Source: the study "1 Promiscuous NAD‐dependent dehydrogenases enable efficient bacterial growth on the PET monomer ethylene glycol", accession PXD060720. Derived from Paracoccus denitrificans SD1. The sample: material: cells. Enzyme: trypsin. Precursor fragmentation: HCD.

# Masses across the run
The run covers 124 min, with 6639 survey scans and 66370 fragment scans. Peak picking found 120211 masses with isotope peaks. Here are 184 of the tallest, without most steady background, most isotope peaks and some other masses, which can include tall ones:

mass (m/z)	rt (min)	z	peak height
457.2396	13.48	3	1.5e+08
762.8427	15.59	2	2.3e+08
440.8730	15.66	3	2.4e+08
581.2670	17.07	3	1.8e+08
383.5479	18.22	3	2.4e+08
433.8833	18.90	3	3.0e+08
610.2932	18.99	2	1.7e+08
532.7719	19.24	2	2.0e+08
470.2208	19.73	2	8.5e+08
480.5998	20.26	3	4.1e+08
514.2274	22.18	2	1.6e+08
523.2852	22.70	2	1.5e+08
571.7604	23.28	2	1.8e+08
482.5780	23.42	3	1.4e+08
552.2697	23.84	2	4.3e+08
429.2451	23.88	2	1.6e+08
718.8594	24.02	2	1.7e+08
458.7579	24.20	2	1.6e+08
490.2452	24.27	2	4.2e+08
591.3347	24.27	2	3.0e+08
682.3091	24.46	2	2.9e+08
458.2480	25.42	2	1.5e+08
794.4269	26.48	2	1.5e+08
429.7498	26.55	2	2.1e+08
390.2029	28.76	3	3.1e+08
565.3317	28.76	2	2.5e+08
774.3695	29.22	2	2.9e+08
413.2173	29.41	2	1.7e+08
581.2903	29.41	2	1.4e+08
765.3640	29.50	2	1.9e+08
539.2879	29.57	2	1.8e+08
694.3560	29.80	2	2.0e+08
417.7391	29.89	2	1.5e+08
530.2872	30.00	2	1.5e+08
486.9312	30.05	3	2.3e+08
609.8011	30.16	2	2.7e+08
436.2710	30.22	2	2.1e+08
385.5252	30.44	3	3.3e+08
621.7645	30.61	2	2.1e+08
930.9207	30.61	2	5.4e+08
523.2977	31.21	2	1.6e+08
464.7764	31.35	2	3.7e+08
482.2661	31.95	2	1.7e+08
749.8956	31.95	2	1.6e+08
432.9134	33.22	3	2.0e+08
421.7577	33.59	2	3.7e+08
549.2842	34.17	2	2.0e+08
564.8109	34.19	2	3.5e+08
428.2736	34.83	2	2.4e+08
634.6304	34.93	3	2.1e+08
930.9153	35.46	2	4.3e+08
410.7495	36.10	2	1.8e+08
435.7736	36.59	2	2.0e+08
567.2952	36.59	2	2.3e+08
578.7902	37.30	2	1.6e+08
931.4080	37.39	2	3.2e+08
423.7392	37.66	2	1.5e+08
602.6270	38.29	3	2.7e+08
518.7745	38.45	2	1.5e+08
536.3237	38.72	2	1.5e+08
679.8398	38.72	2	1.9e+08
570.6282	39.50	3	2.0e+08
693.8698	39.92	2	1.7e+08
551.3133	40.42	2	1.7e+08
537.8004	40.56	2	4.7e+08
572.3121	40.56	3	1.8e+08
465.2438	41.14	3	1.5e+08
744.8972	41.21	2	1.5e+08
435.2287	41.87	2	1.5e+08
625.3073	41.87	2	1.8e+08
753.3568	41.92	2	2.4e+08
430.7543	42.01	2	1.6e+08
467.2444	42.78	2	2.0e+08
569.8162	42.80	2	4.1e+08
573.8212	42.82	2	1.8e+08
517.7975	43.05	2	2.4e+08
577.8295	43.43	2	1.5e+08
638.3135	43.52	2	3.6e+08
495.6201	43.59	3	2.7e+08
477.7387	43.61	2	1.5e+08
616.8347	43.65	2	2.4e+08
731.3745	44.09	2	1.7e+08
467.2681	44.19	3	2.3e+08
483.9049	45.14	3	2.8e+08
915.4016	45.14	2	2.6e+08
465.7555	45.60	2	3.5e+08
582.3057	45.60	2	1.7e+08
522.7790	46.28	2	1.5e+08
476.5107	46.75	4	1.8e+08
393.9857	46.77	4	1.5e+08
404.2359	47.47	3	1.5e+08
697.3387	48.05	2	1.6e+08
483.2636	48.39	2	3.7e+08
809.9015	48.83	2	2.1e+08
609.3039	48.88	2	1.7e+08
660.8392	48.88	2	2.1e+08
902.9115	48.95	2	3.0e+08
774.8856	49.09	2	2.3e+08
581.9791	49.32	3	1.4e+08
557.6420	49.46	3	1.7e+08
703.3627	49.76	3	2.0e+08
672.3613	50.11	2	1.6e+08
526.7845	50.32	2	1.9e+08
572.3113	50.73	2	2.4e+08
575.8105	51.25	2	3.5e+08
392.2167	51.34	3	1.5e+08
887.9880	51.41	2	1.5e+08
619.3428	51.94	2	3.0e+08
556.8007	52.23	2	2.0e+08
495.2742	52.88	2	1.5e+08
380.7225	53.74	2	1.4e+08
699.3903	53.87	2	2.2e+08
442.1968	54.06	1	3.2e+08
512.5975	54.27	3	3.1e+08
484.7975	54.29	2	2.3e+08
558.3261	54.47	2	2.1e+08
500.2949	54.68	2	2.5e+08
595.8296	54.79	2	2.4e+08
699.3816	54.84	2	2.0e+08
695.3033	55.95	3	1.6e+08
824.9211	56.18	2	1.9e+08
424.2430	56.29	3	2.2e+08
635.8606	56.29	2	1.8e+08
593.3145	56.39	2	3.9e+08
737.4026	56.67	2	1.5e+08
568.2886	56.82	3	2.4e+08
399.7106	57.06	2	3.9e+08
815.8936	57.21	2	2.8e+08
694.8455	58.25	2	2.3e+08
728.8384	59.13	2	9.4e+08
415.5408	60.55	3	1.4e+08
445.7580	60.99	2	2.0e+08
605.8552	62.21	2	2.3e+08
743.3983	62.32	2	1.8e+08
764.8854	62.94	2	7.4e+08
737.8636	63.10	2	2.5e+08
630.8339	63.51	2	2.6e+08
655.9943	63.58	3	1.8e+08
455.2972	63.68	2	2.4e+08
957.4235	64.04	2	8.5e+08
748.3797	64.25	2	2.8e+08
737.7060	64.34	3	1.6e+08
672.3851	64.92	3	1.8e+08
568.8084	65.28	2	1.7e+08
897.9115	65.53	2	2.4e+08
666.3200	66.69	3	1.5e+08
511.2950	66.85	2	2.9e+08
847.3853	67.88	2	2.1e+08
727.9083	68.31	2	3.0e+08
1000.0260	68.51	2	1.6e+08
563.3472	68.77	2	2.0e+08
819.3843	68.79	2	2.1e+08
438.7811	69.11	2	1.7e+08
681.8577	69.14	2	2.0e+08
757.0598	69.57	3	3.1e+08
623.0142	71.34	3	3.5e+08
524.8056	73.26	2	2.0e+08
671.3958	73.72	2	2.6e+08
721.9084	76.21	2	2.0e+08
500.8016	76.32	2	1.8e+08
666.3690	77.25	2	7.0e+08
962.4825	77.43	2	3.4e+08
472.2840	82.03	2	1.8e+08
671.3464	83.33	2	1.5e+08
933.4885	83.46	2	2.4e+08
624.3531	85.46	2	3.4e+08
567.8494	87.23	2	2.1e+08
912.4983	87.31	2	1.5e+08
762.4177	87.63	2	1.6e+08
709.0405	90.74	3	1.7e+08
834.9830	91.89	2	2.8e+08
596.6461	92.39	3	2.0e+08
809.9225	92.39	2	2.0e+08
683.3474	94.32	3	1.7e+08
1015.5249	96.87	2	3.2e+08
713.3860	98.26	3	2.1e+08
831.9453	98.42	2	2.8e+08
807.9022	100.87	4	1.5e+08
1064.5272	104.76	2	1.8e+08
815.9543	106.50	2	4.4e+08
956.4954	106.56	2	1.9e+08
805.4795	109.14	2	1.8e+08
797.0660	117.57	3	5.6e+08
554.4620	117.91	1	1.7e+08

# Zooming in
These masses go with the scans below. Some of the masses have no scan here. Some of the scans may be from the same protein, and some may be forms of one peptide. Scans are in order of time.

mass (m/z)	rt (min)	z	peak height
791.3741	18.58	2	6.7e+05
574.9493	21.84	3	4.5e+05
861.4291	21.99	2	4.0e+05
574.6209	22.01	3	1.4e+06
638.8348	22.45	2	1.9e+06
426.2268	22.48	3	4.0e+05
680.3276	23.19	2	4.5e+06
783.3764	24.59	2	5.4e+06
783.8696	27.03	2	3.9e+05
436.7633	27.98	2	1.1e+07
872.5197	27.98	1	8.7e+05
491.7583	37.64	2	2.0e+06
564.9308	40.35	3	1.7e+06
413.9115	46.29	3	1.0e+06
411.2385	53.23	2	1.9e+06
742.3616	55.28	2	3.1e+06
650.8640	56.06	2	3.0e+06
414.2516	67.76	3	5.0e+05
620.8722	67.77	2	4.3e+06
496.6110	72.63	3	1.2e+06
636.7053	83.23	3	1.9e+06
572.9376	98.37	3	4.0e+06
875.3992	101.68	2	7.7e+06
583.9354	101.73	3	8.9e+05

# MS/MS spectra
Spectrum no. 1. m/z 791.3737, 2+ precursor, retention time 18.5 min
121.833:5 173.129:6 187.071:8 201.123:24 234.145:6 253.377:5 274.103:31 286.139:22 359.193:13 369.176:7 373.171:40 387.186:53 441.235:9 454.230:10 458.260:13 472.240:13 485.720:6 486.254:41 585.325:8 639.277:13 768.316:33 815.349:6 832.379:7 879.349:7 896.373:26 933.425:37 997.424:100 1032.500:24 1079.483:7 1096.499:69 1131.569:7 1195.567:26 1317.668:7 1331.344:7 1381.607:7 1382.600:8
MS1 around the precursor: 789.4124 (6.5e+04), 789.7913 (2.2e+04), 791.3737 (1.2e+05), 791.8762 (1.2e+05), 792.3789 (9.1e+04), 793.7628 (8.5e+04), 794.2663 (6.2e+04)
Ranking:
1. LSGEVVTQENSGM(ox)SK | firm
From: Flavin-dependent thymidylate synthase (thyX, A1B0K1)
What each peak is:
997.424 y9
1096.499 y10
387.186 b4
486.254 b5
373.171 SGEV internal
933.425 y9-CH4SO
768.316 y7
274.103 SGE internal
896.373 y8
1195.567 y11
201.123 b2
1032.500 y10-CH4SO
286.139 GEV internal
639.277 y6
359.193 a4
458.260 a5
1382.600 y13 isotope
585.325 b6
187.071 GE internal
879.349 y8-NH3
832.379 y8-CH4SO
1131.569 y11-CH4SO
1079.483 y10-NH3
369.176 b4-H2O
1381.607 y13
234.145 y2
173.129 a2

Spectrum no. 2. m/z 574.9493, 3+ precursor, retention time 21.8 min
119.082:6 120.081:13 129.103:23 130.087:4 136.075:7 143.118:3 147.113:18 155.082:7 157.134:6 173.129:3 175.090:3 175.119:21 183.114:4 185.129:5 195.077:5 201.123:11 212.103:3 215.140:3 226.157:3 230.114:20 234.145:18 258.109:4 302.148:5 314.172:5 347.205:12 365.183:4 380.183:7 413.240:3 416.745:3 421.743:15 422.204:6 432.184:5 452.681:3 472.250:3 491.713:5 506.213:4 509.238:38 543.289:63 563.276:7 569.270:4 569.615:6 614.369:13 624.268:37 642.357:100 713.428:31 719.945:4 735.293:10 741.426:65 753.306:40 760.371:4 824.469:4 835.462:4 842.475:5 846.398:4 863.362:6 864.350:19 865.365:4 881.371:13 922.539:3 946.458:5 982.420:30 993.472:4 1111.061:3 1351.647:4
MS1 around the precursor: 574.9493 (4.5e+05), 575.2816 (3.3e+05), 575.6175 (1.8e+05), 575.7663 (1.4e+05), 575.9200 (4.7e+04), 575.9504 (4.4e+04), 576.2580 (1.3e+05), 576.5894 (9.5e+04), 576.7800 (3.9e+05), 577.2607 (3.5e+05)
Ranking:
1. RLSGEVVTQEN(deam)SGMSK | firm
From: Flavin-dependent thymidylate synthase (thyX, A1B0K1)
What each peak is:
642.357 b6
741.426 b7
543.289 b5
753.306 y7
509.238 y5
624.268 y6
713.428 a7
982.420 y9
129.103 y1-H2O
230.114 TQ internal
864.350 y8-NH3
147.113 y1
234.145 y2
421.743 b8++
881.371 y8
201.123 LS internal
735.293 y7-H2O
863.362 y8-H2O
422.204 y4
842.475 b8
491.713 y9++
432.184 y8-H2O++
183.114 LS-H2O internal
258.109 QE internal
824.469 b8-H2O
130.087 y1-NH3
365.183 y3
569.270 prec-NH3+++
173.129 LS-CO internal
212.103 TQ-H2O internal

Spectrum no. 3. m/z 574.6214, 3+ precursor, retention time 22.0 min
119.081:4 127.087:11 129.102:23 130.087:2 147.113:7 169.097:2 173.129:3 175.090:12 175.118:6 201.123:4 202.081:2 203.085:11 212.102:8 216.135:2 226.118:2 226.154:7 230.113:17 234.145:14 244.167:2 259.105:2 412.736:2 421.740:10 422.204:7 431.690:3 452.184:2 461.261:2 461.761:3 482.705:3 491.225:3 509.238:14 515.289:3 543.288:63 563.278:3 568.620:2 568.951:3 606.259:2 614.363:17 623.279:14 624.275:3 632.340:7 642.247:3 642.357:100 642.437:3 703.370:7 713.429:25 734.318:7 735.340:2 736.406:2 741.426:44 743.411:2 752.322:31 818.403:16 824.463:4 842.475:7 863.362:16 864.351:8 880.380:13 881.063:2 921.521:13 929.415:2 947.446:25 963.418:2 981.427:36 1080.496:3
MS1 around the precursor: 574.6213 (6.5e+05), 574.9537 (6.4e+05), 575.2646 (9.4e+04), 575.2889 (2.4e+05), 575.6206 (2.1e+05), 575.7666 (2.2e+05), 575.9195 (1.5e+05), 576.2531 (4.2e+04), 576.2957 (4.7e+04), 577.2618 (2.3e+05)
Compared with scan 2, this peptide measures about 0.98 Da lighter. The peaks in common include that scan's b6, b7, b8, b8++, y1, y2, y4 and y5. Moved by the same mass, divided by the ion's charge: that scan's y6 to 623.279, y7 to 752.322, y8 to 880.380, y9 to 981.427, y9++ to 491.225.
Ranking:
1. RLSGEVVTQENSGMSK | firm
From: Flavin-dependent thymidylate synthase (thyX, A1B0K1)
What each peak is:
642.357 b6
543.288 b5
741.426 b7
981.427 y9
752.322 y7
713.429 a7
129.102 y1-H2O
230.113 TQ internal
614.363 a6
863.362 y8-NH3
623.279 y6
509.238 y5
234.145 y2
880.380 y8
127.087 b2-NH3++
421.740 b8++
212.102 TQ-H2O internal
147.113 y1
422.204 y4
734.318 y7-H2O
842.475 b8
201.123 LS internal
824.463 b8-H2O
568.951 prec-NH3+++
431.690 y8-H2O++
482.705 y9-NH3++
491.225 y9++
515.289 a5
1080.496 y10
173.129 LS-CO internal
606.259 y6-NH3
216.135 y2-H2O
963.418 y9-H2O
259.105 NSG internal
130.087 y1-NH3
568.620 prec-H2O+++
412.736 b8-H2O++
202.081 NS internal

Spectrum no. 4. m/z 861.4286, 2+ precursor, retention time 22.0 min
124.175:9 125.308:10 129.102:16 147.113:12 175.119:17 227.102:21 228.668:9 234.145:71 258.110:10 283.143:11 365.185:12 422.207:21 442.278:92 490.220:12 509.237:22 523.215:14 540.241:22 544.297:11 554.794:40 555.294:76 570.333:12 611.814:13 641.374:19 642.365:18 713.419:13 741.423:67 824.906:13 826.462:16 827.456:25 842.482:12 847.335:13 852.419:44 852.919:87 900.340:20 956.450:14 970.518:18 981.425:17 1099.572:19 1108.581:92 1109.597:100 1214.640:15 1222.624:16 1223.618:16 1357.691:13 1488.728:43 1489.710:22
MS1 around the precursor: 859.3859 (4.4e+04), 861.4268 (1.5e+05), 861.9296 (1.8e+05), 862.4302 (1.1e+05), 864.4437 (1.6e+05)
Same neutral mass as scan 3, at another charge and at about the same time. Shared peaks include that scan's b6, b7, b8, y1, y2, y4, y5 and y9.
Ranking:
1. RLSGEVVTQENSGMSK | firm
From: Flavin-dependent thymidylate synthase (thyX, A1B0K1)
What each peak is:
852.919 prec-NH3++
234.145 y2
741.423 b7
852.419 prec-H2O++
1488.728 b14
509.237 y5
422.207 y4
1099.572 b10
642.365 b6
970.518 b9
981.425 y9
129.102 y1-H2O
1357.691 b13
842.482 b8
147.113 y1
365.185 y3

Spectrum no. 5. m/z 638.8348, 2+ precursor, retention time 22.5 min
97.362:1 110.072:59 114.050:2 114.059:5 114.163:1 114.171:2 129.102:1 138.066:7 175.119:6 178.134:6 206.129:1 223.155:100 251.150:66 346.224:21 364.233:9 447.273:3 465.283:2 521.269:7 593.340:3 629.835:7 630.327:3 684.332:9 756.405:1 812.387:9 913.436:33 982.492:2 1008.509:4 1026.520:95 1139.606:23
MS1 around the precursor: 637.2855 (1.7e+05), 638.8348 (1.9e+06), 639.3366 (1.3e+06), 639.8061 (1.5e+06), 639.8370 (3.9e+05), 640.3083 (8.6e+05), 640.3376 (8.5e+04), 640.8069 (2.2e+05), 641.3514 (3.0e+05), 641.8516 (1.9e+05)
Ranking:
1. HILTQYGTSTR | firm
From: HTH-type transcriptional regulator BetI (betI, A1B399)
What each peak is:
223.155 a2
1026.520 y9
251.150 b2
110.072 immonium H
913.436 y8
1139.606 y10
346.224 b3-H2O
684.332 y6
812.387 y7
364.233 b3
521.269 y5
629.835 prec-H2O++
175.119 y1
1008.509 y9-H2O
630.327 prec-NH3++
447.273 b4-H2O
593.340 b5
465.283 b4
756.405 b6

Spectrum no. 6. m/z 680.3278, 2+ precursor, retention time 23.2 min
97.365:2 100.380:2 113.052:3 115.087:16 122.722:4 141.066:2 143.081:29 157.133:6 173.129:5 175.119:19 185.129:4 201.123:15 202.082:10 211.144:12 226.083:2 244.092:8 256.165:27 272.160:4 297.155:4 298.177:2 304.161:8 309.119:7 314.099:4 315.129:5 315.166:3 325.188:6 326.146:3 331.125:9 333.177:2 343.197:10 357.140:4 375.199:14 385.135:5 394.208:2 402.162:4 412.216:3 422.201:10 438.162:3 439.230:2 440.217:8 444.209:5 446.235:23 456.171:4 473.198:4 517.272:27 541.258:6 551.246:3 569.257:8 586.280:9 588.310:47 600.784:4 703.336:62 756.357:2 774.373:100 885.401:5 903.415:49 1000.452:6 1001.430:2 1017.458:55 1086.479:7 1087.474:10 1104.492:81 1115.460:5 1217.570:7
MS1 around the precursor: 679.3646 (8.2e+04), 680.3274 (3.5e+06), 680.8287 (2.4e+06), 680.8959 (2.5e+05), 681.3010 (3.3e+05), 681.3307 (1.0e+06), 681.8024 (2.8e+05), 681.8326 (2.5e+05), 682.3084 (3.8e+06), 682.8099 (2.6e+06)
Ranking:
1. AALSNEADAAAAER | firm
From: HTH-type transcriptional regulator BetI (betI, A1B399)
What each peak is:
774.373 y8
1104.492 y11
703.336 y7
1017.458 y10
903.415 y9
588.310 y6
143.081 b2
517.272 y5
256.165 b3
446.235 y4
175.119 y1
115.087 a2
201.123 LS internal
375.199 y3
202.082 SN internal
343.197 b4
1087.474 y11-NH3
586.280 b6
331.125 SNE internal
569.257 b6-NH3
440.217 b5-NH3
244.092 NE internal
304.161 y2
1217.570 y12
1086.479 y11-H2O
157.133 AL-CO internal
325.188 b4-H2O
315.129 NEA internal
173.129 LS-CO internal
885.401 y9-H2O
444.209 LSNE internal
272.160 ALS internal
600.784 y12-NH3++
402.162 SNEA internal
185.129 AL internal
297.155 LSN-H2O internal
315.166 LSN internal
756.357 y8-H2O
226.083 NE-H2O internal
439.230 b5-H2O

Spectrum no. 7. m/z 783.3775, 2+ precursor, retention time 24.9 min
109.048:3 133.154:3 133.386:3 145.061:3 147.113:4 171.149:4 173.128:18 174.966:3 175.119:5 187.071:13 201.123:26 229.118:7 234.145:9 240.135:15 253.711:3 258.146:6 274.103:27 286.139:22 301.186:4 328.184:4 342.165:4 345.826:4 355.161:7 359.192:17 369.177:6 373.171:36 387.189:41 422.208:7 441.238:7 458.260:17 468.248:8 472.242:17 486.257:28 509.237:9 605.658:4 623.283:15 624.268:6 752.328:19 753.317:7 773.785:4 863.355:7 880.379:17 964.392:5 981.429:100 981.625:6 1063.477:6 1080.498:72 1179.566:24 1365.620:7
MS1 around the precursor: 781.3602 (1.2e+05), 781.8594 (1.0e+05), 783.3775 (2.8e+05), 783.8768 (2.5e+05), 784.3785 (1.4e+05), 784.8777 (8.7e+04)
Relative to scan 1, the neutral mass is about 15.99 Da lighter. Recurring here: that scan's b2, b4, b5 and y2. Moved by the same mass: that scan's y6 to 623.283, y7 to 752.328, y8 to 880.379, y9 to 981.429, y10 to 1080.498.
Ranking:
1. LSGEVVTQENSGMSK | firm
From: Flavin-dependent thymidylate synthase (thyX, A1B0K1)
What each peak is:
981.429 y9
1080.498 y10
387.189 b4
373.171 SGEV internal
486.257 b5
274.103 SGE internal
201.123 b2
1179.566 y11
286.139 GEV internal
752.328 y7
173.128 a2
359.192 a4
458.260 a5
880.379 y8
240.135 b3-H2O
623.283 y6
187.071 GE internal
234.145 y2
509.237 y5
468.248 b5-H2O
1365.620 y13
229.118 EV internal
863.355 y8-NH3
422.208 y4
1063.477 y10-NH3
369.177 b4-H2O
258.146 b3
964.392 y9-NH3
147.113 y1
145.061 SG internal

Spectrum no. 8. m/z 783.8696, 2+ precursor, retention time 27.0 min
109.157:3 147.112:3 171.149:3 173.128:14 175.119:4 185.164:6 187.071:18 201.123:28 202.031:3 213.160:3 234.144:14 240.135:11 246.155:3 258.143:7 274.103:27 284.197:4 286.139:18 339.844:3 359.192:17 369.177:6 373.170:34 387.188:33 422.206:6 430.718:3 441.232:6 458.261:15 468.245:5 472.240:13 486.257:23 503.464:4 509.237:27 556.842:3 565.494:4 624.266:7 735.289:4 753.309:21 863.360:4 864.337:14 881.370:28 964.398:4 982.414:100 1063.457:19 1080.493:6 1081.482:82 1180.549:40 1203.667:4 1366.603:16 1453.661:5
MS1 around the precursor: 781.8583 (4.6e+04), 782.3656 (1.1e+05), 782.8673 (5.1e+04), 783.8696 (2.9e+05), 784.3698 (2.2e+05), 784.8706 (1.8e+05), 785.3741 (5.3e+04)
Compared with scan 7, the neutral mass is about 0.98 Da heavier. The peaks in common include scan 7's b2, b3, b4, b5, y1, y2, y4 and y5. Shifted by that mass: scan 7's y6 to 624.266, y7 to 753.309, y8 to 881.370, y9 to 982.414, y10 to 1081.482.
Ranking:
1. LSGEVVTQEN(deam)SGMSK | firm
From: Flavin-dependent thymidylate synthase (thyX, A1B0K1)
What each peak is:
982.414 y9
1081.482 y10
1180.549 y11
373.170 SGEV internal
387.188 b4
201.123 b2
881.370 y8
274.103 SGE internal
509.237 y5
486.257 b5
753.309 y7
1063.457 y10-H2O
286.139 GEV internal
187.071 GE internal
359.192 a4
1366.603 y13
458.261 a5
864.337 y8-NH3
173.128 a2
234.144 y2
240.135 b3-H2O
624.266 y6
258.143 b3
369.177 b4-H2O
422.206 y4
1453.661 y14
468.245 b5-H2O
735.289 y7-H2O
863.360 y8-H2O
964.398 y9-H2O
147.112 y1

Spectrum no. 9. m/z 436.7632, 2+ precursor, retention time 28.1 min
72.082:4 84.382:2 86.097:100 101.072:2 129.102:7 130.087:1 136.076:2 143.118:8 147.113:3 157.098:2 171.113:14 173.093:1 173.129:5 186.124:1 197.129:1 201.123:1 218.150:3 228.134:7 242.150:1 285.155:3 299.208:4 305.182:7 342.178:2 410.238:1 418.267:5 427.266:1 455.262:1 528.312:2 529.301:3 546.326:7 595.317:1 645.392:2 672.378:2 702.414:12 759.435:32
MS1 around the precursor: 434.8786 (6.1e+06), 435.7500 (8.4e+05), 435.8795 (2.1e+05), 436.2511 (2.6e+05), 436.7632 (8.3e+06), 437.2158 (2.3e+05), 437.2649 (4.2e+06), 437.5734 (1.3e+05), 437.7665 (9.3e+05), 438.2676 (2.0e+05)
Ranking:
1. LGGVQLSAK | firm
From: Flavin-dependent thymidylate synthase (thyX, A1B0K1)
What each peak is:
86.097 immonium L/I
759.435 y8
171.113 b2
702.414 y7
143.118 a2
546.326 y5
305.182 y3
228.134 b3
129.102 y1-H2O
418.267 y4
72.082 immonium V
147.113 y1
529.301 y5-NH3
285.155 GVQ internal
218.150 y2
645.392 y6
342.178 GGVQ internal
528.312 y5-H2O
157.098 GV internal
101.072 immonium Q
455.262 b5
242.150 QL internal
130.087 y1-NH3
201.123 y2-NH3
427.266 a5

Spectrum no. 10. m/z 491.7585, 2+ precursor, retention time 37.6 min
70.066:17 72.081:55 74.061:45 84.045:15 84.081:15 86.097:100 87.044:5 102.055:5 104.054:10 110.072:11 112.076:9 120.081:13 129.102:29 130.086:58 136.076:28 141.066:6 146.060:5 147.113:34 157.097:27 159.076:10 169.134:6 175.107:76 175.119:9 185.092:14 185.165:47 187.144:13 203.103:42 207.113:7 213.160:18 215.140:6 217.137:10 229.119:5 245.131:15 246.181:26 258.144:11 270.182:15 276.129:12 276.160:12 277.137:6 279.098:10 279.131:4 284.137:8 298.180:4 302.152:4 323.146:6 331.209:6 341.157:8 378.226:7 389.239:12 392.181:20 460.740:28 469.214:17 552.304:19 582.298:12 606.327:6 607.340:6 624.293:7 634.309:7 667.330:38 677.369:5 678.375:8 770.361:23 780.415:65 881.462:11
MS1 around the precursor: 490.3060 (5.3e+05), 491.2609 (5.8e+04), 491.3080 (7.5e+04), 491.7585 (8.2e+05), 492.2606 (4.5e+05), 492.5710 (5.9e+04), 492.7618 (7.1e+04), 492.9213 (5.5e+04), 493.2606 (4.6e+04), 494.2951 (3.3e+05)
Ranking:
1. TTLDYLEK | firm
From: HTH-type transcriptional regulator BetI (betI, A1B399)
What each peak is:
86.097 immonium L/I
175.107 a2
780.415 y6
130.086 y1-NH3
74.061 a1
203.103 b2
667.330 y5
147.113 y1
129.102 y1-H2O
136.076 immonium Y
392.181 LDY internal
552.304 y4
84.081 immonium K-NH3
84.045 immonium E-H2O
185.092 b2-H2O
187.144 TL-CO internal
389.239 y3
258.144 y2-H2O
881.462 y7
279.098 DY internal
215.140 TL internal
102.055 immonium E
229.119 LD internal
298.180 b3-H2O

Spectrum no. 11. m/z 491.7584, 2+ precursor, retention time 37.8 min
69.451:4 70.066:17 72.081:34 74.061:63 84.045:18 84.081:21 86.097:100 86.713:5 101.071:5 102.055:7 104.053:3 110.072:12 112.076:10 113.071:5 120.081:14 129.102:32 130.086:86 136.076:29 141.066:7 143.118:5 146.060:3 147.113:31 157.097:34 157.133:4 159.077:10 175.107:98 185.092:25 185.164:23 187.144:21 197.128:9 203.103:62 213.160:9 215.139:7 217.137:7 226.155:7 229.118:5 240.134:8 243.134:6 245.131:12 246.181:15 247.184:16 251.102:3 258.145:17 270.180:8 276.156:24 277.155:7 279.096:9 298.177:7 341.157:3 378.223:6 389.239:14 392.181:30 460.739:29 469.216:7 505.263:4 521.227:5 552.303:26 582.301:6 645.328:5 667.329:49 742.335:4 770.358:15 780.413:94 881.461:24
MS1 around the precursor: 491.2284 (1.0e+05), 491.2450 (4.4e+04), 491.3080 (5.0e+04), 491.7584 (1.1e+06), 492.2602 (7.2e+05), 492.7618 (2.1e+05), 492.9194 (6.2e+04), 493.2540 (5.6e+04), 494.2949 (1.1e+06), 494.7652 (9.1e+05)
The same precursor as scan 10 and at about the same time. Shared peaks include scan 10's b2, y1, y3, y4, y5, y6 and y7.
Ranking:
1. TTLDYLEK | firm
From: HTH-type transcriptional regulator BetI (betI, A1B399)
What each peak is:
86.097 immonium L/I
175.107 a2
780.413 y6
130.086 y1-NH3
74.061 a1
203.103 b2
667.329 y5
129.102 y1-H2O
147.113 y1
392.181 LDY internal
136.076 immonium Y
552.303 y4
185.092 b2-H2O
276.156 y2
881.461 y7
187.144 TL-CO internal
84.081 immonium K-NH3
84.045 immonium E-H2O
258.145 y2-H2O
389.239 y3
197.128 TL-H2O internal
279.096 DY internal
102.055 immonium E
298.177 b3-H2O
277.155 YL internal
215.139 TL internal
243.134 LE internal
521.227 DYLE internal
229.118 LD internal
505.263 LDYL internal
251.102 DY-CO internal

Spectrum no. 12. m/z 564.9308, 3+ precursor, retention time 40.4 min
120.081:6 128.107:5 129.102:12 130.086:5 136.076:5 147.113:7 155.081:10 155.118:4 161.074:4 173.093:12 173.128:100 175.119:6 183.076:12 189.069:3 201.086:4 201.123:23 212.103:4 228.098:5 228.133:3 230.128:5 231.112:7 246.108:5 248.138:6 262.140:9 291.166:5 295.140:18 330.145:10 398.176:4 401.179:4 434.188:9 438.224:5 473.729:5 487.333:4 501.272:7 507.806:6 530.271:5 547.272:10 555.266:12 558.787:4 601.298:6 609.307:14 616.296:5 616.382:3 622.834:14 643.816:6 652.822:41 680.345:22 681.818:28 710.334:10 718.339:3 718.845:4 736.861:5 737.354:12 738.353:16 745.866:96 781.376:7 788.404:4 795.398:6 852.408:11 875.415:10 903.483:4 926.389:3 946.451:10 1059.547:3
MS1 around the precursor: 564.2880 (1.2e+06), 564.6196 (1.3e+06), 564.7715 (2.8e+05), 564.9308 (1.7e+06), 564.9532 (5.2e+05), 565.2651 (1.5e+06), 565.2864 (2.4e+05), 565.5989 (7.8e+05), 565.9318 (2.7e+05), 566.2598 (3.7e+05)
Ranking:
1. EAGMSSALAHHYFGSK | firm
From: HTH-type transcriptional regulator BetI (betI, A1B399)
What each peak is:
652.822 y12++
738.353 y6
609.307 y11++
183.076 b2-H2O
173.093 a2
129.102 y1-H2O
875.415 y7
946.451 y8
147.113 y1
643.816 y12-H2O++
601.298 y5
120.081 immonium F
530.271 y9++
291.166 y3
473.729 y8++
136.076 immonium Y
228.098 SSA-H2O internal
246.108 SSA internal
130.086 y1-NH3
201.086 b2
718.845 y13++ isotope
718.339 y13++

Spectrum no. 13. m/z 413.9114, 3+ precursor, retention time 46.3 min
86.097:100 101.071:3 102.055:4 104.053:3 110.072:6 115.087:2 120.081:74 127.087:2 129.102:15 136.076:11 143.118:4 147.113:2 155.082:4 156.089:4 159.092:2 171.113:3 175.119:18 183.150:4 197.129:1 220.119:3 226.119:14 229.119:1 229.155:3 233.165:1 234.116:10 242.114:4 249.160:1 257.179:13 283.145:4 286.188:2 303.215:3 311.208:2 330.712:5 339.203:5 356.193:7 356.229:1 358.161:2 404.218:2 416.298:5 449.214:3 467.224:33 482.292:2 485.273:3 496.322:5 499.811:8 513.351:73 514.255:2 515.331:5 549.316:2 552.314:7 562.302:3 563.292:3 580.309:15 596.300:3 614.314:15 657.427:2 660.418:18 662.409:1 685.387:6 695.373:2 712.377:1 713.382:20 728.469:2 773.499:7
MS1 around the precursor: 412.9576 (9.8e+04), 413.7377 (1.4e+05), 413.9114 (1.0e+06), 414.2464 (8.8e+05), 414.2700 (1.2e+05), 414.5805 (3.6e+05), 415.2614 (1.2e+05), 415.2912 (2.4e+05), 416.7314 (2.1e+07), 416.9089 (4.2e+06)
Ranking:
1. PGSPQIFPLKR | good
What each peak is:
86.097 immonium L/I
120.081 immonium F
513.351 y4
467.224 b5
175.119 y1
660.418 y5
580.309 b6
226.119 PQ internal
257.179 y4++
499.811 y8++
773.499 y6
552.314 a6
416.298 y3
330.712 y5++
339.203 PQI internal
496.322 y4-NH3
242.114 b3
155.082 b2
449.214 b5-H2O
101.071 immonium Q
303.215 y2
562.302 b6-H2O
127.087 a2
286.188 y2-NH3

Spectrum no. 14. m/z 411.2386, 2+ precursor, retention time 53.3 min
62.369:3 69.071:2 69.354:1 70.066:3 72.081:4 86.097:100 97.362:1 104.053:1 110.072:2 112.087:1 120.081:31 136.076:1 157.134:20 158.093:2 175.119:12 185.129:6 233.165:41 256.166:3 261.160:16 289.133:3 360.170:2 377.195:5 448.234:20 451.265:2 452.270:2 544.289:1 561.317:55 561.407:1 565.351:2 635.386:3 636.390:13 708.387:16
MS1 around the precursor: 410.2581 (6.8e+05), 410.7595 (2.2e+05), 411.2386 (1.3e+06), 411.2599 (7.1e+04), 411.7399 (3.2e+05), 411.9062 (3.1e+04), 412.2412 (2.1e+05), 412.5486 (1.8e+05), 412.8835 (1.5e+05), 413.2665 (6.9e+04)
Ranking:
1. IFLAAMR | firm
From: HTH-type transcriptional regulator BetI (betI, A1B399)
What each peak is:
86.097 immonium L/I
561.317 y5
233.165 a2
120.081 immonium F
157.134 LA-CO internal
448.234 y4
261.160 b2
708.387 y6
175.119 y1
185.129 LA internal
377.195 y3
289.133 y2-NH3
256.166 LAA internal
158.093 y1-NH3
360.170 y3-NH3
104.053 immonium M
544.289 y5-NH3
112.087 immonium R-NH3

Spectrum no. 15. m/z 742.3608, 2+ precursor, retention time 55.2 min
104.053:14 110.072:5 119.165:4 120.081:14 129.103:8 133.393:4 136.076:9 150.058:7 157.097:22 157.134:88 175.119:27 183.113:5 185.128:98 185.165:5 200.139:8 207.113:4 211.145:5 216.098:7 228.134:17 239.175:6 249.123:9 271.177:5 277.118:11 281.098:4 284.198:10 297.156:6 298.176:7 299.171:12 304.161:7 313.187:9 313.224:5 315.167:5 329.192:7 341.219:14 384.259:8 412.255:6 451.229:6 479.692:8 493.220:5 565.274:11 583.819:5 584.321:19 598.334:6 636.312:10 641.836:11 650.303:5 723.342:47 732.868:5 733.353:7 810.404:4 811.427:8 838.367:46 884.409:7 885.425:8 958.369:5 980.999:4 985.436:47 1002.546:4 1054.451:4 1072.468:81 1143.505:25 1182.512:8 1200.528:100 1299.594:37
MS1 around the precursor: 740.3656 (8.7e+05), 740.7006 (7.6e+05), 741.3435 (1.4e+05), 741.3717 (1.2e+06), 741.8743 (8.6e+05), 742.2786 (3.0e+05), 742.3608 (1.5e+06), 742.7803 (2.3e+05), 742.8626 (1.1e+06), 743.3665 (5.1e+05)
Ranking:
1. AIVGASFDSANFER | firm
From: HTH-type transcriptional regulator BetI (betI, A1B399)
What each peak is:
1200.528 y11
185.128 b2
157.134 a2
1072.468 y9
985.436 y8
723.342 y6
838.367 y7
1299.594 y12
175.119 y1
1143.505 y10
157.097 VG internal
228.134 VGA internal
341.219 b4
120.081 immonium F
277.118 FE internal
565.274 y4
636.312 y5
284.198 b3
249.123 FE-CO internal
129.103 VG-CO internal
384.259 a5
1182.512 y11-H2O
733.353 prec-H2O++
216.098 GAS internal
304.161 y2
451.229 y3
412.255 b5
313.224 a4
315.167 VGAS internal
493.220 y8++
650.303 y12++
1054.451 y9-H2O

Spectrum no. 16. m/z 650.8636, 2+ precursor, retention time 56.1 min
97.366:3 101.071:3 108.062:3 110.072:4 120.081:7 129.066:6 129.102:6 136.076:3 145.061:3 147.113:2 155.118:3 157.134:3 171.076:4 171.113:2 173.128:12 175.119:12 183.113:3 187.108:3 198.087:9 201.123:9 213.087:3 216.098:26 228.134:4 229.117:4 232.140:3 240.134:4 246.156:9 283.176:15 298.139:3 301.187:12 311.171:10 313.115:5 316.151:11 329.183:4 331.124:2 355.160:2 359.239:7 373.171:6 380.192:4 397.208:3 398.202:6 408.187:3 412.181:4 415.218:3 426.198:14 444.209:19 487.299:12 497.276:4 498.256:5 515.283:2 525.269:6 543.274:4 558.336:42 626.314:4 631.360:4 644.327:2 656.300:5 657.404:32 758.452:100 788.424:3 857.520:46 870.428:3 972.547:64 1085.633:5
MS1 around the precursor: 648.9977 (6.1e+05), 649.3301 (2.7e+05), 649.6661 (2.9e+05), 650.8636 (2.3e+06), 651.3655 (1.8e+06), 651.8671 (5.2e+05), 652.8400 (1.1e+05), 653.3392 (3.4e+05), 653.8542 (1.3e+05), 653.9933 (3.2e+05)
Ranking:
1. AGSLDVTVAQIAR | firm
From: HTH-type transcriptional regulator BetI (betI, A1B399)
What each peak is:
758.452 y7
972.547 y9
857.520 y8
558.336 y5
657.404 y6
216.098 b3
444.209 b5
426.198 b5-H2O
173.128 SL-CO internal
487.299 y4
301.187 a4
175.119 y1
316.151 SLD internal
311.171 b4-H2O
246.156 y2
198.087 b3-H2O
201.123 SL internal
359.239 y3
525.269 b6-H2O
373.171 GSLD internal
129.066 b2
1085.633 y10
626.314 b7-H2O
229.117 LD internal
543.274 b6
329.183 b4
101.071 a2
298.139 SLD-H2O internal
183.113 SL-H2O internal
415.218 SLDV internal
145.061 GS internal
644.327 b7
171.113 VA internal
515.283 a6

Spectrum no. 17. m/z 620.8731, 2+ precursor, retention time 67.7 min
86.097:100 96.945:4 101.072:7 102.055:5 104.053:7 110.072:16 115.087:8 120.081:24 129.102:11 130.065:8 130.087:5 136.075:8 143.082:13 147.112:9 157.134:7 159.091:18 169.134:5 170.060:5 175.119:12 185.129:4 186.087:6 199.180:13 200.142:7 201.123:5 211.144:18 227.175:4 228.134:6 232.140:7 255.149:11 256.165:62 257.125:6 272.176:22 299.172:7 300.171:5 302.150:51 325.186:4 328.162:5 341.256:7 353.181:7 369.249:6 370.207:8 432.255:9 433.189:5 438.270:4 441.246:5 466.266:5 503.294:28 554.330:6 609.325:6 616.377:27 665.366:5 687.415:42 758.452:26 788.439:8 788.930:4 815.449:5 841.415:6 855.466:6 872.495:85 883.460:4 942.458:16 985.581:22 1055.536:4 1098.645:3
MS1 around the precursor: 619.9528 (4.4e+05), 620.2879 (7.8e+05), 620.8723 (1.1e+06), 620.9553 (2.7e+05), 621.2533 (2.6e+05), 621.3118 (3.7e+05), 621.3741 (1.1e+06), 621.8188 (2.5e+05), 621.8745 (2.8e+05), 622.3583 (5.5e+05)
Ranking:
1. AALINAAIATVGR | firm
From: HTH-type transcriptional regulator BetI (betI, A1B399)
What each peak is:
86.097 immonium L/I
872.495 y9
256.165 b3
687.415 y7
503.294 y5
616.377 y6
758.452 y8
985.581 y10
143.082 b2
199.180 LI-CO internal
175.119 y1
432.255 y4
370.207 INAA internal
115.087 a2
157.134 AL-CO internal
299.172 INA internal
341.256 a4
232.140 y2
186.087 NA internal
228.134 IN internal
257.125 NAA internal
369.249 b4
855.466 y9-NH3
554.330 b6
466.266 b5-NH3
201.123 TV internal
227.175 LI internal
185.129 AL internal

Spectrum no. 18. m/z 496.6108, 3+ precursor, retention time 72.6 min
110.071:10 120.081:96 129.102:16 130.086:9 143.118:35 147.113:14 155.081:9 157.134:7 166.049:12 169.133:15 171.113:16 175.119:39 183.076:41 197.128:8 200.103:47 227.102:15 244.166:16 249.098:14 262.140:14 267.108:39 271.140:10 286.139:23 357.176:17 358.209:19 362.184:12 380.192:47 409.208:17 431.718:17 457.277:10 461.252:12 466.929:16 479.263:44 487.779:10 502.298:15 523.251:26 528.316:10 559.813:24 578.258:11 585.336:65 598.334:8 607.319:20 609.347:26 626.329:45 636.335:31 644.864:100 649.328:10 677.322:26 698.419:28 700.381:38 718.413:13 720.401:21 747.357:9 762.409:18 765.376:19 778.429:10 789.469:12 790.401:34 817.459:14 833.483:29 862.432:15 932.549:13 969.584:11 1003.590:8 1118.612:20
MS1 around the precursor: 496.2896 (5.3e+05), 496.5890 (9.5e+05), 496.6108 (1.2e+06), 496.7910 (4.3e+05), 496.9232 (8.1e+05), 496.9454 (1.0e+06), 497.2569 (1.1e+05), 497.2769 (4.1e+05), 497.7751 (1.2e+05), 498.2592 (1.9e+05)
Ranking: no confident match
A peptide near this m/z would explain some peaks: EHIVFPEINFDK, charge 3, m/z 496.59; its peaks: y1 147.113, y2 262.140, b2 267.108, b3 380.192, y3 409.208, b4 479.263, y4 523.251, b5 626.329, y5 636.335, y6 765.376, y7 862.432

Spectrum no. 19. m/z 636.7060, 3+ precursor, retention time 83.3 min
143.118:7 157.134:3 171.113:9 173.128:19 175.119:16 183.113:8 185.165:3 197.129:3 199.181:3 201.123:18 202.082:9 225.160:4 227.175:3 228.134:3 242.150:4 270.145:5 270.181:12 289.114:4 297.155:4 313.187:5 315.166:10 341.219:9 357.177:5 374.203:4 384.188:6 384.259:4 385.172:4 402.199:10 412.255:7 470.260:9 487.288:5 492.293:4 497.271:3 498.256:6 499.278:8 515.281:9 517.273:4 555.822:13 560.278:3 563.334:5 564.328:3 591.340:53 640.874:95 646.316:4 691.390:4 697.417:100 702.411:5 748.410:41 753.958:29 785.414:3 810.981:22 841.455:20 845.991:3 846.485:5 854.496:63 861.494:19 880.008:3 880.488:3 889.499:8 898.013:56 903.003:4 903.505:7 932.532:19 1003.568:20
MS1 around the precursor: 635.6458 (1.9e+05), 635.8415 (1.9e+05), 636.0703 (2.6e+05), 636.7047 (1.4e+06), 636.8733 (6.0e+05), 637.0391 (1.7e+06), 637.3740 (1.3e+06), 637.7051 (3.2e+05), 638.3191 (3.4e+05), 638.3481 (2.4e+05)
Ranking:
1. LSSNLLVALRPLAGAGAER | firm
From: HTH-type transcriptional regulator BetI (betI, A1B399)
What each peak is:
697.417 y14++
640.874 y13++
854.496 y17++
898.013 y18++
591.340 y12++
753.958 y15++
810.981 y16++
841.455 y9
173.128 a2
201.123 b2
175.119 y1
555.822 y11++
402.199 b4
315.166 SNL internal
171.113 VA internal
202.082 SN internal
341.219 NLL internal
515.281 b5
889.499 y18-NH3++
499.278 y10++
183.113 b2-H2O
143.118 VA-CO internal
384.188 b4-H2O
498.256 b5-NH3
270.145 b3-H2O
487.288 a5
313.187 LAGA internal
242.150 LAG internal
297.155 SNL-H2O internal
289.114 SSN internal
374.203 a4
385.172 b4-NH3
199.181 LL-CO internal
497.271 b5-H2O
228.134 NL internal
560.278 y6
227.175 LL internal

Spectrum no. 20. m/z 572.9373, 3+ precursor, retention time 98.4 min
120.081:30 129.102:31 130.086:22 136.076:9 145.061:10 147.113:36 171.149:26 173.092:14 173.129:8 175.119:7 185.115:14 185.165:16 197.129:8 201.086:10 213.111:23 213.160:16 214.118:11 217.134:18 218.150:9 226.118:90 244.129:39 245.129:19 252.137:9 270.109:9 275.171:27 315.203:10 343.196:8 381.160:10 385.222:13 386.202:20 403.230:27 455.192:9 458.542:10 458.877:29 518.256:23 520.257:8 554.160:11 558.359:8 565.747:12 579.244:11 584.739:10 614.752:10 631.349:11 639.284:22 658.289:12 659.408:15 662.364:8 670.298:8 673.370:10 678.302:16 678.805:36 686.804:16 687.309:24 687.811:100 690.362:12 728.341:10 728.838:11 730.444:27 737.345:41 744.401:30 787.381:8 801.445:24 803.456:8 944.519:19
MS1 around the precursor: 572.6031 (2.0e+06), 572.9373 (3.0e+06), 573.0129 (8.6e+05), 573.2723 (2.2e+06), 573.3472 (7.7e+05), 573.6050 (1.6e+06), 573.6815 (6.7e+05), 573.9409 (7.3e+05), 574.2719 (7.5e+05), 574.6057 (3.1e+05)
Ranking: no peptide assigned

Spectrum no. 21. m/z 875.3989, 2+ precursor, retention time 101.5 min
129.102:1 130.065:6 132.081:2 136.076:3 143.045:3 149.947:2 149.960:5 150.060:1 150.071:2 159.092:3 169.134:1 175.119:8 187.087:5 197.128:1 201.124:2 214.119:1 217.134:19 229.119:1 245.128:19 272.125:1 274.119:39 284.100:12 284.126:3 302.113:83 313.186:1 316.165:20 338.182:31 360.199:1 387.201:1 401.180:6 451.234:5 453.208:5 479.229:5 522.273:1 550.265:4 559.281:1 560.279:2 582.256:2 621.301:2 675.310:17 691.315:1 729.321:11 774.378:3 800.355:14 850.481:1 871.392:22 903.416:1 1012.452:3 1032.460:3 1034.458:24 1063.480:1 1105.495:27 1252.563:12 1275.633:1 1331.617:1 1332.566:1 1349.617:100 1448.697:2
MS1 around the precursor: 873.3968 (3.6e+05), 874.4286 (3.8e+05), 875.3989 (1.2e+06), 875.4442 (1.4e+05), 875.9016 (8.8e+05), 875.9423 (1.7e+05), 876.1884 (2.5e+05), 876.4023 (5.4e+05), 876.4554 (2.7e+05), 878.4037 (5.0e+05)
Ranking:
1. DWVPFAYAAFEDYR | firm
From: Flavin-dependent thymidylate synthase (thyX, A1B0K1)
What each peak is:
1349.617 y11
302.113 b2
274.119 a2
338.182 y2
1105.495 y9
1034.458 y8
871.392 y7
316.165 PFA internal
245.128 PF internal
217.134 PF-CO internal
675.310 y11++
800.355 y6
1252.563 y10
284.100 b2-H2O
729.321 y5
175.119 y1
401.180 b3
453.208 y3
479.229 PFAY internal
550.265 PFAYA internal
136.076 immonium Y
159.092 immonium W
582.256 y4
1448.697 y12
621.301 PFAYAA internal
169.134 VP-CO internal
197.128 VP internal
1331.617 y11-H2O

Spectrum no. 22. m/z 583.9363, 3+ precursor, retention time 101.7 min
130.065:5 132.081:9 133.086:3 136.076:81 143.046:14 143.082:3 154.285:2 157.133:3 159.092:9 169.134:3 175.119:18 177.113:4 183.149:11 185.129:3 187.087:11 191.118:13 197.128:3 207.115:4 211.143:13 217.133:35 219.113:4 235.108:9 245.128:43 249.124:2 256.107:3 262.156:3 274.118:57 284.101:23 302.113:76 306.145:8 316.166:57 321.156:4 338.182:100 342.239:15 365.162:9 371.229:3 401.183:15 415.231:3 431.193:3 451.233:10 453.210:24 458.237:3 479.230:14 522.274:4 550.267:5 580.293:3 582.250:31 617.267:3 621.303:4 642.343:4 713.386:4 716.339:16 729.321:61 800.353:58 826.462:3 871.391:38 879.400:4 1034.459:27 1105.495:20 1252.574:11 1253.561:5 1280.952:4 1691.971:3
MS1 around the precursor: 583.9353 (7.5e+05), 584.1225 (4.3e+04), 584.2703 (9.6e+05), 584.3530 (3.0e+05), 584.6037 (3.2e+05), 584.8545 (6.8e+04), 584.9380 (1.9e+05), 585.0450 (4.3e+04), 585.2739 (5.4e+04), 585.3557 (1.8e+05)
Same neutral mass as scan 21, in a different charge state and at about the same time. The peaks in common include scan 21's y3, y4, y5, y6, y7, y8, y9 and y10.
Ranking:
1. DWVPFAYAAFEDYR | firm
From: Flavin-dependent thymidylate synthase (thyX, A1B0K1)
What each peak is:
338.182 y2
136.076 immonium Y
302.113 b2
729.321 y5
800.353 y6
274.118 a2
316.166 PFA internal
245.128 PF internal
871.391 y7
217.133 PF-CO internal
582.250 y4
1034.459 y8
453.210 y3
284.101 b2-H2O
1105.495 y9
175.119 y1
716.339 b6
401.183 b3
479.230 PFAY internal
191.118 FA-CO internal
1252.574 y10
235.108 AY internal
159.092 immonium W
365.162 y5++
306.145 AYA internal
550.267 PFAYA internal
621.303 PFAYAA internal
207.115 AY-CO internal
219.113 FA internal
321.156 y2-NH3
879.400 b7
143.082 AA internal
169.134 VP-CO internal
415.231 VPFA internal
197.128 VP internal

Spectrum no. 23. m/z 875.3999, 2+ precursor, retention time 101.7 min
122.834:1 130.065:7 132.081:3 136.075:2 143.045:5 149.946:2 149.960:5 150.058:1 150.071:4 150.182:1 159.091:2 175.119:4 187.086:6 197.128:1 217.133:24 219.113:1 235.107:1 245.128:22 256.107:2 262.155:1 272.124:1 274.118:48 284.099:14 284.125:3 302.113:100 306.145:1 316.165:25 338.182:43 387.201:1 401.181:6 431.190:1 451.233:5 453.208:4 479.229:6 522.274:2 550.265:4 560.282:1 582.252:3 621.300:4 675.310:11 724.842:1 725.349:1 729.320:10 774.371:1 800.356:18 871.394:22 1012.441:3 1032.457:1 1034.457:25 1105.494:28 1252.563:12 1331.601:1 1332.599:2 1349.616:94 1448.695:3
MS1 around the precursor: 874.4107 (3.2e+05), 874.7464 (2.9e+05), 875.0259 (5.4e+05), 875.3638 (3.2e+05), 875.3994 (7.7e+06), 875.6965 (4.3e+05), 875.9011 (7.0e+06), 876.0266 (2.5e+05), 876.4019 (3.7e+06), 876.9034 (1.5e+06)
Same neutral mass as scan 22, at another charge and at about the same time. The peaks in common include that scan's y3, y4, y5, y6, y7, y8, y9 and y10.
Ranking:
1. DWVPFAYAAFEDYR | firm
From: Flavin-dependent thymidylate synthase (thyX, A1B0K1)
What each peak is:
302.113 b2
1349.616 y11
274.118 a2
338.182 y2
1105.494 y9
1034.457 y8
316.165 PFA internal
217.133 PF-CO internal
871.394 y7
245.128 PF internal
800.356 y6
284.099 b2-H2O
1252.563 y10
675.310 y11++
729.320 y5
479.229 PFAY internal
401.181 b3
453.208 y3
550.265 PFAYA internal
175.119 y1
621.300 PFAYAA internal
1448.695 y12
582.252 y4
1332.599 y11-NH3
159.091 immonium W
136.075 immonium Y
219.113 FA internal
725.349 y12++ isotope
306.145 AYA internal
1331.601 y11-H2O
235.107 AY internal
724.842 y12++
197.128 VP internal

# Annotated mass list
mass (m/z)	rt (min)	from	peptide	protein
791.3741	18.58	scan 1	LSGEVVTQENSGM(ox)SK	thyX
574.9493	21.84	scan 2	RLSGEVVTQEN(deam)SGMSK	thyX
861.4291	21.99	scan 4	RLSGEVVTQENSGMSK	thyX
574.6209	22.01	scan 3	RLSGEVVTQENSGMSK	thyX
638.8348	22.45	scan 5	HILTQYGTSTR	betI
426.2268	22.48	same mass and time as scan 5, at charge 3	HILTQYGTSTR	betI
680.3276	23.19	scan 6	AALSNEADAAAAER	betI
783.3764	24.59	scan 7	LSGEVVTQENSGMSK	thyX
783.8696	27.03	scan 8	LSGEVVTQEN(deam)SGMSK	thyX
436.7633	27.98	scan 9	LGGVQLSAK	thyX
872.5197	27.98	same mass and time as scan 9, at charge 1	LGGVQLSAK	thyX
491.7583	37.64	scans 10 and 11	TTLDYLEK	betI
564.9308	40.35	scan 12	EAGMSSALAHHYFGSK	betI
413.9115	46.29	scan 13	PGSPQIFPLKR	-
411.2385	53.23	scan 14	IFLAAMR	betI
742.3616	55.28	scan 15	AIVGASFDSANFER	betI
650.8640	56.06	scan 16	AGSLDVTVAQIAR	betI
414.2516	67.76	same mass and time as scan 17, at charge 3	AALINAAIATVGR	betI
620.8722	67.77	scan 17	AALINAAIATVGR	betI
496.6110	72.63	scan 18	unassigned	-
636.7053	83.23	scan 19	LSSNLLVALRPLAGAGAER	betI
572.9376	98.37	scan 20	unassigned	-
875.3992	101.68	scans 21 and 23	DWVPFAYAAFEDYR	thyX
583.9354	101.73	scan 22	DWVPFAYAAFEDYR	thyX

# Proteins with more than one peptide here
- Scans 1, 2, 3, 4, 7, 8, 9, 21, 22 and 23: 4 peptides of Flavin-dependent thymidylate synthase (thyX, A1B0K1). These scans cover residues 254-276 and 284-299 of its 310 residues.
- Scans 5, 6, 10, 11, 12, 14, 15, 16, 17 and 19: 9 peptides of HTH-type transcriptional regulator BetI (betI, A1B399). These scans cover residues 12-53, 56-73, 88-101, 131-149 and 165-186 of its 189 residues.